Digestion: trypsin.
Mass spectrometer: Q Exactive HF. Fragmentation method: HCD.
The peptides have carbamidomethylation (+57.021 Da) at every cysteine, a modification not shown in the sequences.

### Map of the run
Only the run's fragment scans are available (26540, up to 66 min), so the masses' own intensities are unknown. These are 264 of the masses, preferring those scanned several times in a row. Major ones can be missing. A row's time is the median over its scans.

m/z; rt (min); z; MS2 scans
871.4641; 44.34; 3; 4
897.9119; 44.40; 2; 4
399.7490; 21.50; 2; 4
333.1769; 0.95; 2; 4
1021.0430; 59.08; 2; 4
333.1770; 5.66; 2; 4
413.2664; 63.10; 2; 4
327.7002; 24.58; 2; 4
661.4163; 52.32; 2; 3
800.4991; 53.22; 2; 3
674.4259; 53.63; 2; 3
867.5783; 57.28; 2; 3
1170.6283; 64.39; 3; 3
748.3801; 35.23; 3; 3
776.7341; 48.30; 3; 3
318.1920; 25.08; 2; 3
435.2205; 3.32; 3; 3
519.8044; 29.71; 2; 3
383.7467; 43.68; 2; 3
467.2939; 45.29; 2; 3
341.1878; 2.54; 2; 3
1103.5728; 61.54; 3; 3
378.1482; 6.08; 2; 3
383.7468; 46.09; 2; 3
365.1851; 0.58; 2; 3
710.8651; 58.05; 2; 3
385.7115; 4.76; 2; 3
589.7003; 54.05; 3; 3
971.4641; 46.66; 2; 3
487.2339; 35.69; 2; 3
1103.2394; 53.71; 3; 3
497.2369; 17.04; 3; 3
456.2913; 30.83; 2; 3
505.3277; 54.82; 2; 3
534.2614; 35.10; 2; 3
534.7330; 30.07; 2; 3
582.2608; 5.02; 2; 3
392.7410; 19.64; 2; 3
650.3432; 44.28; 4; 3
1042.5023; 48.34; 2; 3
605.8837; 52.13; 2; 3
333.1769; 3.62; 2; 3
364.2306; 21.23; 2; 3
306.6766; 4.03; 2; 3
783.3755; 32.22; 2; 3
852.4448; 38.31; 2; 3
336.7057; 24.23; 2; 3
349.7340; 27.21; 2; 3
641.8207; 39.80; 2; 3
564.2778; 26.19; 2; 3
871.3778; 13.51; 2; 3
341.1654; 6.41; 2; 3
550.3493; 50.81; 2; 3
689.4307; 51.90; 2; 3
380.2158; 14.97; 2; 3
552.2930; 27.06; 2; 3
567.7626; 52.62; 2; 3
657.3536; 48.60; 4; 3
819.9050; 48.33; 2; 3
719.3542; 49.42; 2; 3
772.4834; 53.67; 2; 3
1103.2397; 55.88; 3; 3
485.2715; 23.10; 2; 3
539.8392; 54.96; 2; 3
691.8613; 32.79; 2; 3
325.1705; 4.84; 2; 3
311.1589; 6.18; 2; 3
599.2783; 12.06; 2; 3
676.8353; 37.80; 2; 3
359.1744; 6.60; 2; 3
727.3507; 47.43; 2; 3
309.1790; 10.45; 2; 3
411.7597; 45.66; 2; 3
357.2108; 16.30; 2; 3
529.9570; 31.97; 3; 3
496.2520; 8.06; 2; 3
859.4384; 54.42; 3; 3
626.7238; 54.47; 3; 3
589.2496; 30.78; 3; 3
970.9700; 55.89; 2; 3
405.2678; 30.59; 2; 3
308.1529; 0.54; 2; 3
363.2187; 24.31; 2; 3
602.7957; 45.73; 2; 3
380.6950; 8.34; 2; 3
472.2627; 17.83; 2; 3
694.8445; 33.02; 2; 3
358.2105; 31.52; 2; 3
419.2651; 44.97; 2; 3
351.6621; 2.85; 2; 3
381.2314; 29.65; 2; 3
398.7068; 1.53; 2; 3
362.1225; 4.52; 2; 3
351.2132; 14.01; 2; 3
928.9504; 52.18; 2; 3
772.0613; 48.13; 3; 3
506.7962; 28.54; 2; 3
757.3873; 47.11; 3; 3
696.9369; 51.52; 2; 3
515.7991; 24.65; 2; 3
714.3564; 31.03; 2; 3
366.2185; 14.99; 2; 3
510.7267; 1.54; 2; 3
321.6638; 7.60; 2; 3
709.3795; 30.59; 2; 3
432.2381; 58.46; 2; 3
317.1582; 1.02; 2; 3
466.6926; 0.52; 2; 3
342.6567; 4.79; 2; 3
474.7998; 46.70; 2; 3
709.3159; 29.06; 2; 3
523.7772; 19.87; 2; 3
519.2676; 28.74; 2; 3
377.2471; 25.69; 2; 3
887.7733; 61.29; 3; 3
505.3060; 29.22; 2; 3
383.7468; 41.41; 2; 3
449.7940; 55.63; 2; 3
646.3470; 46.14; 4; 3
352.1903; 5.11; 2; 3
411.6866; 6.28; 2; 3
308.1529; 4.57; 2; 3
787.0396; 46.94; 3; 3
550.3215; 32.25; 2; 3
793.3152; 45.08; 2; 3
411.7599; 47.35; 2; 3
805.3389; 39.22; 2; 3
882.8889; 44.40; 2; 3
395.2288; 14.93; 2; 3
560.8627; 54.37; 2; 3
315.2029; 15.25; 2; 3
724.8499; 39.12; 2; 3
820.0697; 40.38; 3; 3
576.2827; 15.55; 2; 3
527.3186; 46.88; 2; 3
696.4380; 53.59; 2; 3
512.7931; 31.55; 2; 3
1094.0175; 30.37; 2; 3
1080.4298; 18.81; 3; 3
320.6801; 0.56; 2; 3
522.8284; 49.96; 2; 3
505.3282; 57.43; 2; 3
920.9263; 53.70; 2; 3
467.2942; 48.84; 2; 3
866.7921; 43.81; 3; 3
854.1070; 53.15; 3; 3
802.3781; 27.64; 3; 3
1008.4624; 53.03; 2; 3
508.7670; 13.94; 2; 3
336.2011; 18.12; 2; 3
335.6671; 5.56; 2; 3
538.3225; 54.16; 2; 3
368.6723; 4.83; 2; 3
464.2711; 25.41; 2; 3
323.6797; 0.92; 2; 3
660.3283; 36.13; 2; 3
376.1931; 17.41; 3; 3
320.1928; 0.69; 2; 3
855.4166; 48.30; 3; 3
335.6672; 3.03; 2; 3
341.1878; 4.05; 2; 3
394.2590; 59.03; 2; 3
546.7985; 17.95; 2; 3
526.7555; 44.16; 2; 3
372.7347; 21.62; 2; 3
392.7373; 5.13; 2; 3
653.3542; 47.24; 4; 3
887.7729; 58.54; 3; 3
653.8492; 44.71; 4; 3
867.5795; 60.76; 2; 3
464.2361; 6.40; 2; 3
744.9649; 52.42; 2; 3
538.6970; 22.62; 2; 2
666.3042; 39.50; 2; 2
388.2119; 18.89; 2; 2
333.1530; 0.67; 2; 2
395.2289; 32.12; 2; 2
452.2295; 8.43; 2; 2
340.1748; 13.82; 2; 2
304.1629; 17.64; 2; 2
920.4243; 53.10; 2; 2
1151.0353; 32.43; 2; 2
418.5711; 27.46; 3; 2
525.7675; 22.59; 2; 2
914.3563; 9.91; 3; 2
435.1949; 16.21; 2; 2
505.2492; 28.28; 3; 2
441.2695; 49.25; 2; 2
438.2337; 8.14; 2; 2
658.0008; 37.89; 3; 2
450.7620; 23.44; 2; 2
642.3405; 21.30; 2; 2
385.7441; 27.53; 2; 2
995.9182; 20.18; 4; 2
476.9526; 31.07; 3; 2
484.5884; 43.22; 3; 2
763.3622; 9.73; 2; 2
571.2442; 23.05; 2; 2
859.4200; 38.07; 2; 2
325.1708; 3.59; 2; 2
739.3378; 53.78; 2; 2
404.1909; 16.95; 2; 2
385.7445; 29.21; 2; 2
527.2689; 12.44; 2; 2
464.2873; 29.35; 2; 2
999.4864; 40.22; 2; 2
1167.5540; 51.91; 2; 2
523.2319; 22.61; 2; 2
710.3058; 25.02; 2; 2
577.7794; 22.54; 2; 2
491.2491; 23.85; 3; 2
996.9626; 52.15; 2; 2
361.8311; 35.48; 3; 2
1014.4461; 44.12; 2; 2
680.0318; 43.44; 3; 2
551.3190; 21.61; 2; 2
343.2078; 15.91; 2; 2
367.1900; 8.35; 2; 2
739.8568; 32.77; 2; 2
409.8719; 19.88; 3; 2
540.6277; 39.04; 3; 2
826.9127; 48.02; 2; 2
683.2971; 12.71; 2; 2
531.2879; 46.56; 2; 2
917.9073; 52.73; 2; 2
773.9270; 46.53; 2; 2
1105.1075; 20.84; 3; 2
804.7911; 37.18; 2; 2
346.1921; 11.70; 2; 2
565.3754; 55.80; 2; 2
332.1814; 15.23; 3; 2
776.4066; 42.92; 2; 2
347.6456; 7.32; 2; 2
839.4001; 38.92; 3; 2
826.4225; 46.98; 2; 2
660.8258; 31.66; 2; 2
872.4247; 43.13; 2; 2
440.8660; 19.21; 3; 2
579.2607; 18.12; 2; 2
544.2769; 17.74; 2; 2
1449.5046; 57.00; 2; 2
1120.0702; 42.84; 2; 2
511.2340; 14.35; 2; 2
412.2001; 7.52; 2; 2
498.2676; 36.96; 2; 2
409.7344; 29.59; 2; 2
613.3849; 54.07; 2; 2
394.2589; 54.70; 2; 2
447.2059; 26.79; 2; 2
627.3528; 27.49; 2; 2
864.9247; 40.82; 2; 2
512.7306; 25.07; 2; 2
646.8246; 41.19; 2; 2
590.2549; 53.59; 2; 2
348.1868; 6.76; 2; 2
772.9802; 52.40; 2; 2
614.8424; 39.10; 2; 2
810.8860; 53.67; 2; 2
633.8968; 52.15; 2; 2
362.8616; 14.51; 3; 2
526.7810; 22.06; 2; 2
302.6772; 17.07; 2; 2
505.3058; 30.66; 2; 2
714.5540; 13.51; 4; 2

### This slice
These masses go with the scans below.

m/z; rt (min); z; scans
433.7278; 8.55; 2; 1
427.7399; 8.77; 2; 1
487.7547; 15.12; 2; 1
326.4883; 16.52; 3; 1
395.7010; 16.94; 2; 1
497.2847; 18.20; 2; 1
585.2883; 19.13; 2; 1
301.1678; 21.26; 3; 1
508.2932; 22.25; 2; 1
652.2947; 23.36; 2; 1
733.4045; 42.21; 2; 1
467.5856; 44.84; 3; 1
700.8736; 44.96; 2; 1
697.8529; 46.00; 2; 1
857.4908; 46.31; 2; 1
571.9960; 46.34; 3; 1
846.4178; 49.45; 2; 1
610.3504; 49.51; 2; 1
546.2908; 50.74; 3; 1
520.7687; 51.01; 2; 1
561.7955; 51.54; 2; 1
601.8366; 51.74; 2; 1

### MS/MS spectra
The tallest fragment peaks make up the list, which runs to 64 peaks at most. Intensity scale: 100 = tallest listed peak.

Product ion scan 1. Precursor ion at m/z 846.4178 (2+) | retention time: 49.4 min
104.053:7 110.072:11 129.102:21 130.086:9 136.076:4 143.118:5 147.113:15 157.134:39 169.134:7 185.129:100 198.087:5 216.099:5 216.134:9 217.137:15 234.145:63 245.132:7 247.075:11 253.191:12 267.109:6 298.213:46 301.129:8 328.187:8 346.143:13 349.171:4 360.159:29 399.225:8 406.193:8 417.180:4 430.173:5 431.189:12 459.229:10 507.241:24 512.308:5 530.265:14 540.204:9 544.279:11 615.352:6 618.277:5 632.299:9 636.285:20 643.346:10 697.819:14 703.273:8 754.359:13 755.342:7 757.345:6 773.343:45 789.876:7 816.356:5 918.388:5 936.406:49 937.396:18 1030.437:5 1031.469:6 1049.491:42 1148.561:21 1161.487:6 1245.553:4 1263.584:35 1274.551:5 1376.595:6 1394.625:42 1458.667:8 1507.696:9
Explained peaks: 104.053 immonium M, 110.072 immonium H, 129.102 y_1-H2O, 130.086 y_1-NH3, 136.076 immonium Y, 147.113 y_1, 157.134 a_2, 185.129 b_2, 216.134 y_2-H2O, 217.137 int(IM-CO), 234.145 y_2, 245.132 int(IM), 247.075 int(MD), 267.109 int(HE), 298.213 b_3, 301.129 int(YH), 328.187 int(DVL), 346.143 int(MDV), 349.171 y_3, 360.159 int(IMD), 406.193 y_4, 430.173 int(YHE), 459.229 int(IMDV), 507.241 y_5, 544.279 b_5, 615.352 a_6, 618.277 y_6-H2O, 632.299 y_11 2+, 636.285 y_6, 643.346 b_6, 697.819 y_12 2+, 754.359 y_13 2+, 773.343 y_7, 789.876 y_14 2+, 918.388 y_8-H2O, 936.406 y_8, 1049.491 y_9, 1148.561 y_10, 1263.584 y_11, 1394.625 y_12
Candidate: LAIMDVLYHETGDSK - 0.99

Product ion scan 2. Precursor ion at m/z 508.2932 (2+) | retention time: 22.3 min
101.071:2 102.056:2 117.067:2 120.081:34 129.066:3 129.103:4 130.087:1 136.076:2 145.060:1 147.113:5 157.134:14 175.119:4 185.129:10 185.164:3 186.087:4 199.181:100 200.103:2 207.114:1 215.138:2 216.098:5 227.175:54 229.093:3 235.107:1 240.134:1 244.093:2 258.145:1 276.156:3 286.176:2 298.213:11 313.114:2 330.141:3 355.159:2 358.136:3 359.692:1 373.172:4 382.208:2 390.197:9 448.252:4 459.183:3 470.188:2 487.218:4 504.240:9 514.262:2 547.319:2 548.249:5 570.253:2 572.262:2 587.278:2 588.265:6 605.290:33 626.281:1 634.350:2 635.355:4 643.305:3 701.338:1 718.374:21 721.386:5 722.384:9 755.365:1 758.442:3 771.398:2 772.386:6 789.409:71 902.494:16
Explained peaks: 102.056 immonium E, 129.103 y_1-H2O, 130.087 y_1-NH3, 147.113 y_1, 157.134 int(LA-CO), 185.129 int(LA), 199.181 a_2, 215.138 int(IT), 216.098 int(TN), 227.175 b_2, 229.093 int(NN), 244.093 int(NE), 258.145 y_2-H2O, 276.156 y_2, 286.176 int(AIT), 298.213 b_3, 330.141 int(TNN), 358.136 int(NNE), 359.692 y_6 2+, 373.172 y_3-NH3, 390.197 y_3, 459.183 int(TNNE), 487.218 y_4-NH3, 504.240 y_4, 587.278 y_5-H2O, 588.265 y_5-NH3, 605.290 y_5, 718.374 y_6, 771.398 y_7-H2O, 772.386 y_7-NH3, 789.409 y_7, 902.494 y_8
Candidate: ILAITNNEK - 0.99

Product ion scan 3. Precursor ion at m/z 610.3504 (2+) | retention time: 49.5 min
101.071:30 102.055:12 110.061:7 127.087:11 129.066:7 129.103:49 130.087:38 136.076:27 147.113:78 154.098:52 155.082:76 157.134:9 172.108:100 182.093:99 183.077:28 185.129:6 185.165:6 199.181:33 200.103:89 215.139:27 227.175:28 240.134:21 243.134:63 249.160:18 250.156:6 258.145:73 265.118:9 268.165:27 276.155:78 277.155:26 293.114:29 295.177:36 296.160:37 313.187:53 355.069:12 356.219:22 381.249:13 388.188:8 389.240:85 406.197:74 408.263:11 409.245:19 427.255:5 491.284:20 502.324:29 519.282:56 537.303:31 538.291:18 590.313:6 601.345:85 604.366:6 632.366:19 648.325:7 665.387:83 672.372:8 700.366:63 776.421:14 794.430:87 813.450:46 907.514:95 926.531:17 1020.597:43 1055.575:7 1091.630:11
Explained peaks: 101.071 a_1, 102.055 immonium E, 129.103 y_1-H2O, 130.087 y_1-NH3, 136.076 immonium Y, 147.113 y_1, 157.134 int(AI-CO), 172.108 a_2, 182.093 b_2-H2O, 183.077 b_2-NH3, 185.129 int(AI), 199.181 int(IL-CO), 200.103 b_2, 215.139 int(LE-CO), 227.175 int(IL), 243.134 int(LE), 249.160 int(YI-CO), 258.145 y_2-H2O, 265.118 int(EY-CO), 276.155 y_2, 277.155 int(YI), 293.114 int(EY), 295.177 b_3-H2O, 296.160 b_3-NH3, 313.187 b_3, 356.219 int(ILE), 388.188 int(LEY-H2O), 389.240 y_3, 406.197 int(LEY), 408.263 b_4-H2O, 409.245 b_4-NH3, 427.255 int(AILE), 502.324 y_4, 519.282 int(ILEY), 537.303 b_5-H2O, 538.291 b_5-NH3, 601.345 p-H2O 2+, 665.387 y_5, 700.366 b_6-H2O, 776.421 y_6-H2O, 794.430 y_6, 813.450 b_7-H2O, 907.514 y_7, 926.531 b_8-H2O, 1020.597 y_8, 1055.575 b_9-H2O, 1091.630 y_9
Candidate: QAILEYIIEK - 0.99

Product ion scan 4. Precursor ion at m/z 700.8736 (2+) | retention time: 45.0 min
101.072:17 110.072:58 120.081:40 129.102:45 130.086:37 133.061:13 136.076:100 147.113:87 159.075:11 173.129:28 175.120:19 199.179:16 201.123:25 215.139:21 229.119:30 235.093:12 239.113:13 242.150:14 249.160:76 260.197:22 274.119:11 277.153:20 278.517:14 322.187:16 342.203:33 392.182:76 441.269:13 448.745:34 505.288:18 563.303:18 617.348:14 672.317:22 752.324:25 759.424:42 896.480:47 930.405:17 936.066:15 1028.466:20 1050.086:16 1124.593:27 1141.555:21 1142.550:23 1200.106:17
Explained peaks: 110.072 immonium H, 129.102 y_1-H2O, 130.086 y_1-NH3, 136.076 immonium Y, 147.113 y_1, 201.123 int(ID-CO), 229.119 int(ID), 249.160 a_2, 260.197 y_2, 277.153 b_2, 322.187 int(IHA), 342.203 int(IDI), 392.182 b_3, 448.745 y_8 2+, 505.288 y_9 2+, 617.348 y_5, 759.424 y_7, 896.480 y_8, 1028.466 b_9, 1124.593 y_10, 1141.555 b_10, 1142.550 b_10 isotope
Candidate: YIDIHAAEDLIK - 0.99

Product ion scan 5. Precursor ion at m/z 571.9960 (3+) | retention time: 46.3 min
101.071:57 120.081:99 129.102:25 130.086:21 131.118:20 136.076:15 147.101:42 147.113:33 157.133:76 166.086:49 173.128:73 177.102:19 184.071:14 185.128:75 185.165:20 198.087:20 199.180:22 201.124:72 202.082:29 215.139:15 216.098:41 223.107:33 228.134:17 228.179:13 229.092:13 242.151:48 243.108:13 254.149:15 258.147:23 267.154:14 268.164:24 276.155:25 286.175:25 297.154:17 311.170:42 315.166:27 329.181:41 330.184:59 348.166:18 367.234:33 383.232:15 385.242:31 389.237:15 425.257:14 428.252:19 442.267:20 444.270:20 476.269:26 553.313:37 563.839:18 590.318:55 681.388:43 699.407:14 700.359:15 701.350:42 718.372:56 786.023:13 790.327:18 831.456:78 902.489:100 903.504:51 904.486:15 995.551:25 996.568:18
Explained peaks: 101.071 immonium Q, 129.102 y_1-H2O, 130.086 y_1-NH3, 147.113 y_1, 157.133 a_2, 185.128 b_2, 258.147 y_2-H2O, 268.164 b_3-H2O, 276.155 y_2, 286.175 b_3, 297.154 int(INS-H2O), 315.166 int(INS), 367.234 b_4-H2O, 385.242 b_4, 389.237 y_3, 428.252 int(TVIN), 476.269 y_4, 590.318 y_5, 681.388 b_7-H2O, 699.407 b_7, 700.359 y_6-H2O, 701.350 y_6-NH3, 718.372 y_6, 831.456 y_7, 902.489 y_8
Candidate: LATVINSLALQNSIEK - 0.99

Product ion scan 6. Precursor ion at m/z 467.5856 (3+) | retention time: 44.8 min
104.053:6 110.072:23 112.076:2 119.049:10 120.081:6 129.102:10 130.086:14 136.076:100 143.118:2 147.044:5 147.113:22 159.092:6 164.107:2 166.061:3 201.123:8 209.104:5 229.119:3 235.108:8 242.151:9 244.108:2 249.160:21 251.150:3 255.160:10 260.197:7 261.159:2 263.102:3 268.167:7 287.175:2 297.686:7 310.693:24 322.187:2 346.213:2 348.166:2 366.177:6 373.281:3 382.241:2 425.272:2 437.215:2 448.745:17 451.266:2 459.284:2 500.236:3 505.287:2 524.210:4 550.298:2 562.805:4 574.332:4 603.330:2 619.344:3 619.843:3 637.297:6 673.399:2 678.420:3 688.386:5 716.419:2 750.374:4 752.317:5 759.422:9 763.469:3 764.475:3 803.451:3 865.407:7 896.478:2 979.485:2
Same neutral mass as scan 4, in a different charge state and at about the same time. The peaks in common include that scan's y_1, y_2, y_7, y_8, y_8 2+ and y_9 2+.
Explained peaks: 110.072 immonium H, 129.102 y_1-H2O, 130.086 y_1-NH3, 136.076 immonium Y, 147.113 y_1, 201.123 int(ID-CO), 209.104 int(HA), 229.119 int(ID), 249.160 a_2, 251.150 int(IH), 260.197 y_2, 322.187 int(IHA), 366.177 int(DIH), 373.281 y_3, 437.215 int(DIHA), 448.745 y_8 2+, 505.287 y_9 2+, 562.805 y_10 2+, 619.344 y_11 2+, 619.843 y_11 2+ isotope, 688.386 y_6, 759.422 y_7, 896.478 y_8
Candidate: YIDIHAAEDLIK - 0.99

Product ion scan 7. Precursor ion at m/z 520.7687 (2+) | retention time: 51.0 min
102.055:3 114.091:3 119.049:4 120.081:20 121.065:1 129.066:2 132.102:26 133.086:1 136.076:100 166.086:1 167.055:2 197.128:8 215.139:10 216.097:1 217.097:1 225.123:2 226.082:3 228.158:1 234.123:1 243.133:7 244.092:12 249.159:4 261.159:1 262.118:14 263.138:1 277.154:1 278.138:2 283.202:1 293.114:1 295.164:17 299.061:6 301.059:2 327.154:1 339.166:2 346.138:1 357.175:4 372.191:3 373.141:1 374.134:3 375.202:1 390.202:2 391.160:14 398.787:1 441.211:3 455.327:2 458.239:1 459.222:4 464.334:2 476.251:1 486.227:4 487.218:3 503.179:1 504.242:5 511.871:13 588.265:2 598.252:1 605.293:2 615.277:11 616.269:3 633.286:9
Explained peaks: 102.055 a_1, 114.091 y_1-H2O, 120.081 immonium F, 132.102 y_1, 136.076 immonium Y, 215.139 a_2, 216.097 int(NE-CO), 225.123 b_2-H2O, 226.082 int(NE-H2O), 234.123 int(FN-CO), 243.133 b_2, 244.092 int(NE), 261.159 int(IF), 262.118 int(FN), 277.154 y_2-H2O, 295.164 y_2, 339.166 int(NEI-H2O), 357.175 int(NEI), 372.191 b_3-H2O, 375.202 int(IFN), 390.202 b_3, 391.160 int(FNE), 476.251 a_4, 487.218 b_4-NH3, 504.242 b_4, 605.293 a_5, 615.277 b_5-H2O, 633.286 b_5
Candidate: EIFNEIYL - 0.99

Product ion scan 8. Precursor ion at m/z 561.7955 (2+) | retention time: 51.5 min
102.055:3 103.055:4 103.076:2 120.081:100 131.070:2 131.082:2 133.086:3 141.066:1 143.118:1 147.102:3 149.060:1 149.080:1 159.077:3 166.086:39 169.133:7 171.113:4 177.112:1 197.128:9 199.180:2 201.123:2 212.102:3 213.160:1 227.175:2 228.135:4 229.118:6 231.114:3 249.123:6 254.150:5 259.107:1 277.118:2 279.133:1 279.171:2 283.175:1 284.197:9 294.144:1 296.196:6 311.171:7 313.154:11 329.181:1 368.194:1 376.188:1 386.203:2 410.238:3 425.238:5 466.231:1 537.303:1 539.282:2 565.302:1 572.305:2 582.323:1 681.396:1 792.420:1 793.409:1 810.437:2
Explained peaks: 102.055 immonium E, 120.081 immonium F, 131.082 a_2, 141.066 b_2-H2O, 159.077 b_2, 166.086 y_1, 169.133 int(PV-CO), 197.128 int(PV), 201.123 int(VE-CO), 212.102 int(NP), 228.135 int(IN), 229.118 int(VE), 249.123 int(EF-CO), 254.150 b_3-H2O, 259.107 int(EF-H2O), 277.118 int(EF), 296.196 int(PVV), 311.171 int(NPV), 313.154 y_2, 329.181 int(TIN), 368.194 b_4-H2O, 376.188 int(VEF), 386.203 b_4, 410.238 int(NPVV), 425.238 int(PVVE), 466.231 b_5-NH3, 565.302 b_6-NH3, 572.305 int(PVVEF), 582.323 b_6, 681.396 b_7, 792.420 b_8-H2O, 793.409 b_8-NH3, 810.437 b_8
Candidate: GTINPVVEFF - 0.99

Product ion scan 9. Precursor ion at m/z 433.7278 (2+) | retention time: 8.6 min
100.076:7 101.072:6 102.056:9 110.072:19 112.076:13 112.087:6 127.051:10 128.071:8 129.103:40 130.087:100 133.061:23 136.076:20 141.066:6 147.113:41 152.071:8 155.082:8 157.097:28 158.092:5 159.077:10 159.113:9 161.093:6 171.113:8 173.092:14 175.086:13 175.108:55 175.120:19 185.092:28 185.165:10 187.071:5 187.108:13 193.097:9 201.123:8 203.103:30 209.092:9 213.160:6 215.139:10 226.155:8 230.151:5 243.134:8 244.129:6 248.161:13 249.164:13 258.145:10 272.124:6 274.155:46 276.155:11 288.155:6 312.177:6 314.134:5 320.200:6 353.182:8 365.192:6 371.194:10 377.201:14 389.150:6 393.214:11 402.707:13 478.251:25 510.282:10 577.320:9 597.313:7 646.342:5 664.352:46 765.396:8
Explained peaks: 102.056 immonium E, 129.103 y_1-H2O, 130.087 y_1-NH3, 147.113 y_1, 159.113 int(SV-CO), 175.108 a_2, 185.092 b_2-H2O, 187.108 int(SV), 201.123 int(VT), 203.103 b_2, 258.145 y_2-H2O, 272.124 b_3-H2O, 276.155 y_2, 288.155 int(TSV), 371.194 b_4-H2O, 377.201 y_3, 478.251 y_4, 577.320 y_5, 646.342 y_6-H2O, 664.352 y_6, 765.396 y_7
Candidate: TTSVTTEK - 0.99

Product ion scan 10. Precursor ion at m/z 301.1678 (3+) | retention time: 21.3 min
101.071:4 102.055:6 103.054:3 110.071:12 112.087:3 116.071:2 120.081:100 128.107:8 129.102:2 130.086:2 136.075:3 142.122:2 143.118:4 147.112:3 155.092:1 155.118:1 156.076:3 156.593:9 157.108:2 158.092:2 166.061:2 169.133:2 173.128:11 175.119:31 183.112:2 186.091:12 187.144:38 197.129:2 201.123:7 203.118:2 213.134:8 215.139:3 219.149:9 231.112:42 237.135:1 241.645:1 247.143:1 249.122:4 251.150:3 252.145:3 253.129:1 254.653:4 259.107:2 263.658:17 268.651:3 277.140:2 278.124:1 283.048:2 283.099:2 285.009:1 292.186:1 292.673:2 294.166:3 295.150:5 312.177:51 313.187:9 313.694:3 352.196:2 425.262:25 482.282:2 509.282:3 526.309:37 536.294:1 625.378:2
Explained peaks: 102.055 a_1, 110.071 immonium H, 112.087 immonium R-NH3, 120.081 immonium F, 156.593 y_2 2+, 157.108 y_1-H2O, 158.092 y_1-NH3, 173.128 int(VT-CO), 175.119 y_1, 183.112 int(VT-H2O), 187.144 int(TI-CO), 197.129 int(TI-H2O), 201.123 int(VT), 213.134 y_3 2+, 215.139 int(TI), 219.149 int(FV-CO), 247.143 int(FV), 249.122 a_2, 251.150 int(IH), 254.653 y_4-H2O 2+, 259.107 b_2-H2O, 263.658 y_4 2+, 294.166 y_2-H2O, 295.150 y_2-NH3, 312.177 y_2, 352.196 int(TIH), 425.262 y_3, 509.282 y_4-NH3, 526.309 y_4, 625.378 y_5
Candidate: EFVTIHR - 0.99

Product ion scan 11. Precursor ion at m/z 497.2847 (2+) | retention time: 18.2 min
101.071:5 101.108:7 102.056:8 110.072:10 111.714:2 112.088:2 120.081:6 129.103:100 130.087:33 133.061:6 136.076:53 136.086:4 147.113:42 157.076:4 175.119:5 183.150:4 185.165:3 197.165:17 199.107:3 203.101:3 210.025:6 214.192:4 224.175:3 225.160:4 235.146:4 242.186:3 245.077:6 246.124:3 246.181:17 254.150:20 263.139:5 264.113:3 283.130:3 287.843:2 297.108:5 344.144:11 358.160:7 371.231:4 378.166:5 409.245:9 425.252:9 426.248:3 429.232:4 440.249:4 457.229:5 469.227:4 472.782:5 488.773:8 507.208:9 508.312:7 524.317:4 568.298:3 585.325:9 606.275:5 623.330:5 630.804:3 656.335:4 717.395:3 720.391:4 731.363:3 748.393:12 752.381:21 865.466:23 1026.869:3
Explained peaks: 101.108 a_1, 102.056 immonium E, 129.103 y_1-H2O, 130.087 y_1-NH3, 136.076 immonium Y, 147.113 y_1, 214.192 a_2, 224.175 b_2-H2O, 225.160 b_2-NH3, 235.146 int(VY-CO), 242.186 b_2, 245.077 int(ED), 246.181 y_2, 263.139 int(VY), 344.144 int(EDV), 358.160 int(IED), 371.231 b_3, 378.166 int(DVY), 409.245 y_3, 457.229 int(IEDV), 469.227 b_4-NH3, 488.773 p-NH3 2+, 507.208 int(EDVY), 508.312 y_4, 568.298 b_5-NH3, 585.325 b_5, 720.391 a_6, 731.363 b_6-NH3, 748.393 b_6, 752.381 y_6, 865.466 y_7
Candidate: KIEDVYVK - 0.99

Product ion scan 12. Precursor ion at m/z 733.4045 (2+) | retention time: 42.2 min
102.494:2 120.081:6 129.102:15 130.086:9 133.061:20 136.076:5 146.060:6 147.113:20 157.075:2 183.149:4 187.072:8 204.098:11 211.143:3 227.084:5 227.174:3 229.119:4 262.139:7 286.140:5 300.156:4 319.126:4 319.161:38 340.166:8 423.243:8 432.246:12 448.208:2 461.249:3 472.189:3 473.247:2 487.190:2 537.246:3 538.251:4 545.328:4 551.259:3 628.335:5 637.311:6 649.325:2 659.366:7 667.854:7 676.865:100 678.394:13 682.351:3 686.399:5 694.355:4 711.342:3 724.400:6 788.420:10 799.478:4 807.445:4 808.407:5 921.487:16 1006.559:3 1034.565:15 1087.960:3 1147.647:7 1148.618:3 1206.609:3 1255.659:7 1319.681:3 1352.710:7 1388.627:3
Explained peaks: 120.081 immonium F, 129.102 y_1-H2O, 130.086 y_1-NH3, 147.113 y_1, 286.140 int(IDG), 319.161 y_3, 432.246 y_4, 461.249 b_8 2+, 545.328 y_5, 659.366 y_6, 724.400 p-H2O 2+, 807.445 b_7, 921.487 b_8, 1034.565 b_9, 1147.647 b_10, 1319.681 b_12
Candidate: FKIVGFDNLIDGK - 0.30 / FKIVGFDNLIGDK - 0.10

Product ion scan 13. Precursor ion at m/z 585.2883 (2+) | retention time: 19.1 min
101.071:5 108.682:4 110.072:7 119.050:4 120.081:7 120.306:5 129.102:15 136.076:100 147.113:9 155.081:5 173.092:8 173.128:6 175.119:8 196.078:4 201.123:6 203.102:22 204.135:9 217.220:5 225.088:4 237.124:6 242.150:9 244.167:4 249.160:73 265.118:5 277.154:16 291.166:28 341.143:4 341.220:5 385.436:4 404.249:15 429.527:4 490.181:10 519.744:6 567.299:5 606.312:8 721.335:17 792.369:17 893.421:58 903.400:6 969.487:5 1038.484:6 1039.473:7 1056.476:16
Explained peaks: 129.102 y_1-H2O, 136.076 immonium Y, 147.113 y_1, 155.081 int(TA-H2O), 173.092 int(TA), 173.128 int(IS-CO), 201.123 int(IS), 204.135 y_2, 237.124 int(YT-CO), 249.160 a_2, 265.118 int(YT), 277.154 b_2, 291.166 y_3, 404.249 y_4, 519.744 y_10-H2O 2+, 606.312 y_6, 721.335 y_7, 792.369 y_8, 893.421 y_9, 1038.484 y_10-H2O, 1056.476 y_10
Candidate: IYTADSDISGK - 0.99

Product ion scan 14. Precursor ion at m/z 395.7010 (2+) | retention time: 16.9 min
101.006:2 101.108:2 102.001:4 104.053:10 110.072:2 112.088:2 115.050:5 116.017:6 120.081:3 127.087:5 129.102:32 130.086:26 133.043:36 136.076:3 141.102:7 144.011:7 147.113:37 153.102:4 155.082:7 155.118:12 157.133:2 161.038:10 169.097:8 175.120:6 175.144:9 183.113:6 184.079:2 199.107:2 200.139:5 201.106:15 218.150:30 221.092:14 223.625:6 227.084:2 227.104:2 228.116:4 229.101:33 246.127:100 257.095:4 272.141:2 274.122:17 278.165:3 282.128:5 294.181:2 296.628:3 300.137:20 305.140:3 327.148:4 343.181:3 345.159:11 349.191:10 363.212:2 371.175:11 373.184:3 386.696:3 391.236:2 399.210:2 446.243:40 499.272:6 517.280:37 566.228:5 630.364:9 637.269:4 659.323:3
Explained peaks: 101.108 immonium K, 104.053 immonium M, 129.102 y_1-H2O, 130.086 y_1-NH3, 133.043 a_1, 141.102 int(AP-CO), 147.113 y_1, 169.097 int(AP), 200.139 y_2-H2O, 201.106 int(PM-CO), 218.150 y_2, 223.625 y_4 2+, 229.101 int(PM), 246.127 a_2, 274.122 b_2, 300.137 int(APM), 327.148 b_3-H2O, 345.159 b_3, 349.191 y_3, 371.175 int(APMA), 386.696 p-H2O 2+, 446.243 y_4, 517.280 y_5, 630.364 y_6
Candidate: CLAPMAK - 0.99

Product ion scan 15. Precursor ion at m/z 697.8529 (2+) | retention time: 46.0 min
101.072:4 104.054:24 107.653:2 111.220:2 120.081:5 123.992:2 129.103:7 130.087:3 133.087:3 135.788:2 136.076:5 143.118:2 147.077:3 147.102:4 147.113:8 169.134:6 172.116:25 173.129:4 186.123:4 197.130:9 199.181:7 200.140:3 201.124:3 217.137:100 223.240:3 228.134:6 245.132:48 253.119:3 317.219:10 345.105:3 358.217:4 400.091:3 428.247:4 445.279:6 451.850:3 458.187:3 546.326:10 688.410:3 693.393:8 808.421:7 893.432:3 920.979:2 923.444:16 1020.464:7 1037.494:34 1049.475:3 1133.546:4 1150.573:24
Explained peaks: 101.072 immonium Q, 104.054 immonium M, 120.081 immonium F, 129.103 y_1-H2O, 130.087 y_1-NH3, 147.113 y_1, 200.140 int(LN-CO), 217.137 a_2, 228.134 int(LN), 245.132 b_2, 317.219 y_3, 345.105 int(NDD), 358.217 b_3, 428.247 y_4-NH3, 445.279 y_4, 458.187 int(LNDD), 546.326 y_5, 693.393 y_6, 808.421 y_7, 923.444 y_8, 1020.464 y_9-NH3, 1037.494 y_9, 1133.546 y_10-NH3, 1150.573 y_10
Candidate: MLLNDDFTQGLK - 0.99

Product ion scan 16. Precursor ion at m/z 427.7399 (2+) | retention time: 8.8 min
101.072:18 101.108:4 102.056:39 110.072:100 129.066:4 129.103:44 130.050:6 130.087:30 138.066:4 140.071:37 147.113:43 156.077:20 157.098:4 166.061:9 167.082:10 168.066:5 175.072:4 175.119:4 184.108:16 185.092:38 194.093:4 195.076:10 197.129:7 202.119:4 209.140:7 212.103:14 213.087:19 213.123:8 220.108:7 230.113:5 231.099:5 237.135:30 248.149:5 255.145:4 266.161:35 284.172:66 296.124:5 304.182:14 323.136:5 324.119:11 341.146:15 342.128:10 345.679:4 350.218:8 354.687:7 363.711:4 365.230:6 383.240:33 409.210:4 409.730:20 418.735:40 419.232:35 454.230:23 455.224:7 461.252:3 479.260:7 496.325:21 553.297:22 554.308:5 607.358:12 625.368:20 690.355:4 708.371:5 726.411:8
Explained peaks: 101.072 a_1, 101.108 immonium K, 102.056 immonium E, 110.072 immonium H, 129.103 y_1-H2O, 130.087 y_1-NH3, 147.113 y_1, 202.119 a_2, 209.140 int(VH-CO), 212.103 b_2-H2O, 213.087 b_2-NH3, 230.113 b_2, 231.099 int(TE), 237.135 int(VH), 266.161 y_2-H2O, 284.172 y_2, 304.182 y_5-H2O 2+, 341.146 b_3-H2O, 342.128 b_3-NH3, 345.679 b_6-H2O 2+, 350.218 int(IVH), 354.687 b_6 2+, 363.711 y_6 2+, 365.230 y_3-H2O, 383.240 y_3, 418.735 p-H2O 2+, 419.232 p-NH3 2+, 454.230 b_4-H2O, 479.260 int(EIVH), 496.325 y_4, 553.297 b_5-H2O, 607.358 y_5-H2O, 625.368 y_5, 690.355 b_6-H2O, 708.371 b_6, 726.411 y_6
Candidate: QTEIVHK - 0.99

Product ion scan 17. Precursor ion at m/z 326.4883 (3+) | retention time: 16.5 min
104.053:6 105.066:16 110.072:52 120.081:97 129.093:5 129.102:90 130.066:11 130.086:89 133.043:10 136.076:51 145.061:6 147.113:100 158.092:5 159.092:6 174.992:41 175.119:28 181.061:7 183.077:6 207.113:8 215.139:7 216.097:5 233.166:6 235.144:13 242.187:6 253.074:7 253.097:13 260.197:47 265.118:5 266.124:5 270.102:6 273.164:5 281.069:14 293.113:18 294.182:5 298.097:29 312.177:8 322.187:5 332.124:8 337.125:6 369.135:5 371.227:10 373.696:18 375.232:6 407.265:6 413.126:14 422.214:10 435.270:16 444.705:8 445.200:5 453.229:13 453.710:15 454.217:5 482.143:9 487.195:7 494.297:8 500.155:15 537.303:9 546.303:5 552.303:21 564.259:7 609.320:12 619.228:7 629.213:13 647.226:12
Explained peaks: 110.072 immonium H, 120.081 immonium F, 129.102 y_1-H2O, 130.086 y_1-NH3, 133.043 immonium C(cam), 147.113 y_1, 242.187 y_2-H2O, 260.197 y_2, 270.102 int(CH-CO), 298.097 int(CH), 369.135 b_3, 373.696 y_6 2+, 407.265 y_3, 413.126 int(CHD), 444.705 y_7-H2O 2+, 445.200 y_7-NH3 2+, 453.710 y_7 2+, 487.195 int(HDSF), 494.297 y_4, 500.155 int(CHDS), 609.320 y_5
Candidate: ACHDSFLK - 0.99

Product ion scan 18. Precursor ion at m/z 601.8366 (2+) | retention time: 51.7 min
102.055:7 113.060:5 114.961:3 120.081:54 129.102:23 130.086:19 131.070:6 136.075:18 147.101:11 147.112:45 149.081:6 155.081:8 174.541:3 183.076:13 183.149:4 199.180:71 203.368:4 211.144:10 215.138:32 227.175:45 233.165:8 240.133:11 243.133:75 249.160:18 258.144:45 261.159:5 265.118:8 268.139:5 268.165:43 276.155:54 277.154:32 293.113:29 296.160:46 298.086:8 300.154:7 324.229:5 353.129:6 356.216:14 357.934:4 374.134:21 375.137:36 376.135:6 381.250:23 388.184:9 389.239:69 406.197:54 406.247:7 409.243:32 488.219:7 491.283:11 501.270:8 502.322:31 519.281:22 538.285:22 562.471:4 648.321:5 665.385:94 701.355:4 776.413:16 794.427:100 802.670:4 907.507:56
Against scan 3, this peptide measures about 17.03 Da lighter. Shared peaks include that scan's y_1, y_2, y_3, y_4, y_5, y_6 and y_7. Shifted by that mass: that scan's b_2 to 183.076, b_3 to 296.160.
Explained peaks: 102.055 immonium E, 129.102 y_1-H2O, 130.086 y_1-NH3, 136.075 immonium Y, 147.112 y_1, 155.081 a_2, 183.076 b_2, 199.180 int(IL-CO), 215.138 int(LE-CO), 227.175 int(IL), 243.133 int(LE), 249.160 int(YI-CO), 258.144 y_2-H2O, 265.118 int(EY-CO), 268.165 a_3, 276.155 y_2, 277.154 int(YI), 293.113 int(EY), 296.160 b_3, 356.216 int(ILE), 381.250 a_4, 388.184 int(LEY-H2O), 389.239 y_3, 406.197 int(LEY), 409.243 b_4, 502.322 y_4, 519.281 int(ILEY), 538.285 b_5, 665.385 y_5, 701.355 b_6, 776.413 y_6-H2O, 794.427 y_6, 907.507 y_7
Candidate: (-17.03)-QAILEYIIEK - 0.99

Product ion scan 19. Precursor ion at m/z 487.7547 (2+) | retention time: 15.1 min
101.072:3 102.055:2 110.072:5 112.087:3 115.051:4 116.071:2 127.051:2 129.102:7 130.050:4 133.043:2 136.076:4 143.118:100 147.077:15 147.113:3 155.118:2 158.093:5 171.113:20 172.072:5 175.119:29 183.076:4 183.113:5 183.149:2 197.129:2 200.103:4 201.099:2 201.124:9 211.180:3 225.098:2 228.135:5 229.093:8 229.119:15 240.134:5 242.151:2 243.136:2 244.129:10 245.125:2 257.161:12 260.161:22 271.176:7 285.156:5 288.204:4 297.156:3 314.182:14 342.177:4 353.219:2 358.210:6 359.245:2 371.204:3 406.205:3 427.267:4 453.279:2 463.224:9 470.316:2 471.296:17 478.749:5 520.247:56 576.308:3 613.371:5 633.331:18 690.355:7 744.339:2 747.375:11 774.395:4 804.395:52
Explained peaks: 112.087 immonium R-NH3, 115.051 int(GG), 143.118 a_2, 158.093 y_1-NH3, 171.113 b_2, 172.072 int(GGG), 175.119 y_1, 228.135 b_3, 245.125 y_2-NH3, 257.161 a_4, 285.156 b_4, 314.182 a_5, 342.177 b_5, 406.205 y_4, 463.224 y_5, 478.749 p-H2O 2+, 520.247 y_6, 633.331 y_7, 690.355 y_8, 747.375 y_9, 804.395 y_10
Candidate: GIGGGIGGGSSR - 0.99

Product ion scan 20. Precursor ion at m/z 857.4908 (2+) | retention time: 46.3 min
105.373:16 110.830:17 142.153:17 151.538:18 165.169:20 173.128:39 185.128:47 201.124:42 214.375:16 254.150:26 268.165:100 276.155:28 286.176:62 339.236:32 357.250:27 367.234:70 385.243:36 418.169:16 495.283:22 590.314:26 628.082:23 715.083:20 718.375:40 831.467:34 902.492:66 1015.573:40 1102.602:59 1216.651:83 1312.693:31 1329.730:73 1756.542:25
Same neutral mass as scan 5, in a different charge state and at about the same time. Recurring here: that scan's b_2, b_3, b_4, y_2, y_5, y_6 and y_8.
Explained peaks: 173.128 int(TV-CO), 185.128 b_2, 201.124 int(TV), 268.165 b_3-H2O, 276.155 y_2, 286.176 b_3, 357.250 a_4, 367.234 b_4-H2O, 385.243 b_4, 590.314 y_5, 718.375 y_6, 902.492 y_8, 1015.573 y_9, 1102.602 y_10, 1216.651 y_11, 1329.730 y_12
Candidate: LATVINSLALQNSIEK - 0.99

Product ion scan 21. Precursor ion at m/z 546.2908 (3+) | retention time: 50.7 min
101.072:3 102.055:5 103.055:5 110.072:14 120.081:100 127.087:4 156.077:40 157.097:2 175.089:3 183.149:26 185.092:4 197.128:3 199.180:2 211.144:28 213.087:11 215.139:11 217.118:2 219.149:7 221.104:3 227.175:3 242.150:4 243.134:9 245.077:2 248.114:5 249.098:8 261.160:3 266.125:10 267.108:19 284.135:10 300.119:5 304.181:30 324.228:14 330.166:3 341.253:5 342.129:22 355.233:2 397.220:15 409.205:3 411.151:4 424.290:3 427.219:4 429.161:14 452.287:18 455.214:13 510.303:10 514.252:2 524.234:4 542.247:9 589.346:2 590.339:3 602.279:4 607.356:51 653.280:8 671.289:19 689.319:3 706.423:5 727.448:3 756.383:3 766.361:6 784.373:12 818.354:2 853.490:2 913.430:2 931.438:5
Explained peaks: 101.072 immonium Q, 102.055 immonium E, 110.072 immonium H, 120.081 immonium F, 156.077 y_1, 157.097 int(SP-CO), 183.149 int(PL-CO), 185.092 int(SP), 197.128 int(VP), 199.180 int(LL-CO), 211.144 int(PL), 213.087 int(PD), 215.139 a_2, 227.175 int(LL), 242.150 int(LQ), 243.134 b_2, 245.077 int(DE), 261.160 int(IF), 266.125 y_2-H2O, 267.108 y_2-NH3, 284.135 y_2, 300.119 int(SPD), 304.181 y_5 2+, 324.228 int(PLL), 330.166 b_3, 342.129 int(PDE), 355.233 int(LLQ), 397.220 y_3, 409.205 b_4-H2O, 427.219 b_4, 429.161 int(ESPD), 452.287 int(PLLQ), 455.214 int(PDEI), 510.303 y_4, 514.252 a_5, 524.234 b_5-H2O, 542.247 b_5, 602.279 int(PDEIF), 607.356 y_5, 653.280 b_6-H2O, 671.289 b_6, 706.423 y_6, 766.361 b_7-H2O, 784.373 b_7, 853.490 y_7, 913.430 b_8-H2O, 931.438 b_8
Candidate: LESPDEIFVPLLQH - 0.99

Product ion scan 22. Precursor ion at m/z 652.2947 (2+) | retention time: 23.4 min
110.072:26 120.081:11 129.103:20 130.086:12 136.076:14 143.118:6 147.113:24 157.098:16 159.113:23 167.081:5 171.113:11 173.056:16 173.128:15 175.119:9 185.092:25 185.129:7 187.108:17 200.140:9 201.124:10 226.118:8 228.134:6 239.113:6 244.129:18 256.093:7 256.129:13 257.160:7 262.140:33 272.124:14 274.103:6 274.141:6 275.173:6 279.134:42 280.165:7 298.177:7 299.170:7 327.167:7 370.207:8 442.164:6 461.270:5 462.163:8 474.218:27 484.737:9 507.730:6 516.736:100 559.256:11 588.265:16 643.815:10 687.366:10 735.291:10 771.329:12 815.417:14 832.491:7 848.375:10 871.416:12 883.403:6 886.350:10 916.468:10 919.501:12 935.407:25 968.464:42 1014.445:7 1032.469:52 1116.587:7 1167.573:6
Explained peaks: 129.103 y_1-H2O, 130.086 y_1-NH3, 147.113 y_1, 173.056 b_2, 244.129 a_3, 262.140 y_2, 272.124 b_3, 280.165 int(PSI-H2O), 298.177 int(PSI), 474.218 y_4, 484.737 y_9-CH4SO 2+, 507.730 y_9-H2O 2+, 516.736 y_9 2+, 559.256 int(PSIM(+15.99)N), 588.265 y_5, 735.291 y_6, 848.375 y_7, 871.416 y_8-CH4SO, 935.407 y_8, 968.464 y_9-CH4SO, 1014.445 y_9-H2O, 1032.469 y_9
Candidate: DGVPSIM(+15.99)NPDDK - 0.99

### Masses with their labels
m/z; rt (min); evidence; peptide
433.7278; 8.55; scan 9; TTSVTTEK
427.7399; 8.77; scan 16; QTEIVHK
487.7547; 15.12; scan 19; GIGGGIGGGSSR
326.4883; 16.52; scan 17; ACHDSFLK
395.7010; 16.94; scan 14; CLAPMAK
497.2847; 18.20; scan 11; KIEDVYVK
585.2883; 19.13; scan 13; IYTADSDISGK
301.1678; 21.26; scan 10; EFVTIHR
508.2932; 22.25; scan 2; ILAITNNEK
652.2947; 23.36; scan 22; DGVPSIM(+15.99)NPDDK
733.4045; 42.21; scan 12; FKIVGFDNLIDGK (only a guess)
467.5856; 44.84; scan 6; YIDIHAAEDLIK
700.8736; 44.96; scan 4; YIDIHAAEDLIK
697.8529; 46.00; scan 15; MLLNDDFTQGLK
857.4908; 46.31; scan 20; LATVINSLALQNSIEK
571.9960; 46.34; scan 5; LATVINSLALQNSIEK
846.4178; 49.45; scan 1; LAIMDVLYHETGDSK
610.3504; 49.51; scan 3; QAILEYIIEK
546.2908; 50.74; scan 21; LESPDEIFVPLLQH
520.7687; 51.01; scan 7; EIFNEIYL
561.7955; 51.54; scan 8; GTINPVVEFF
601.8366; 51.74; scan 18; (-17.03)-QAILEYIIEK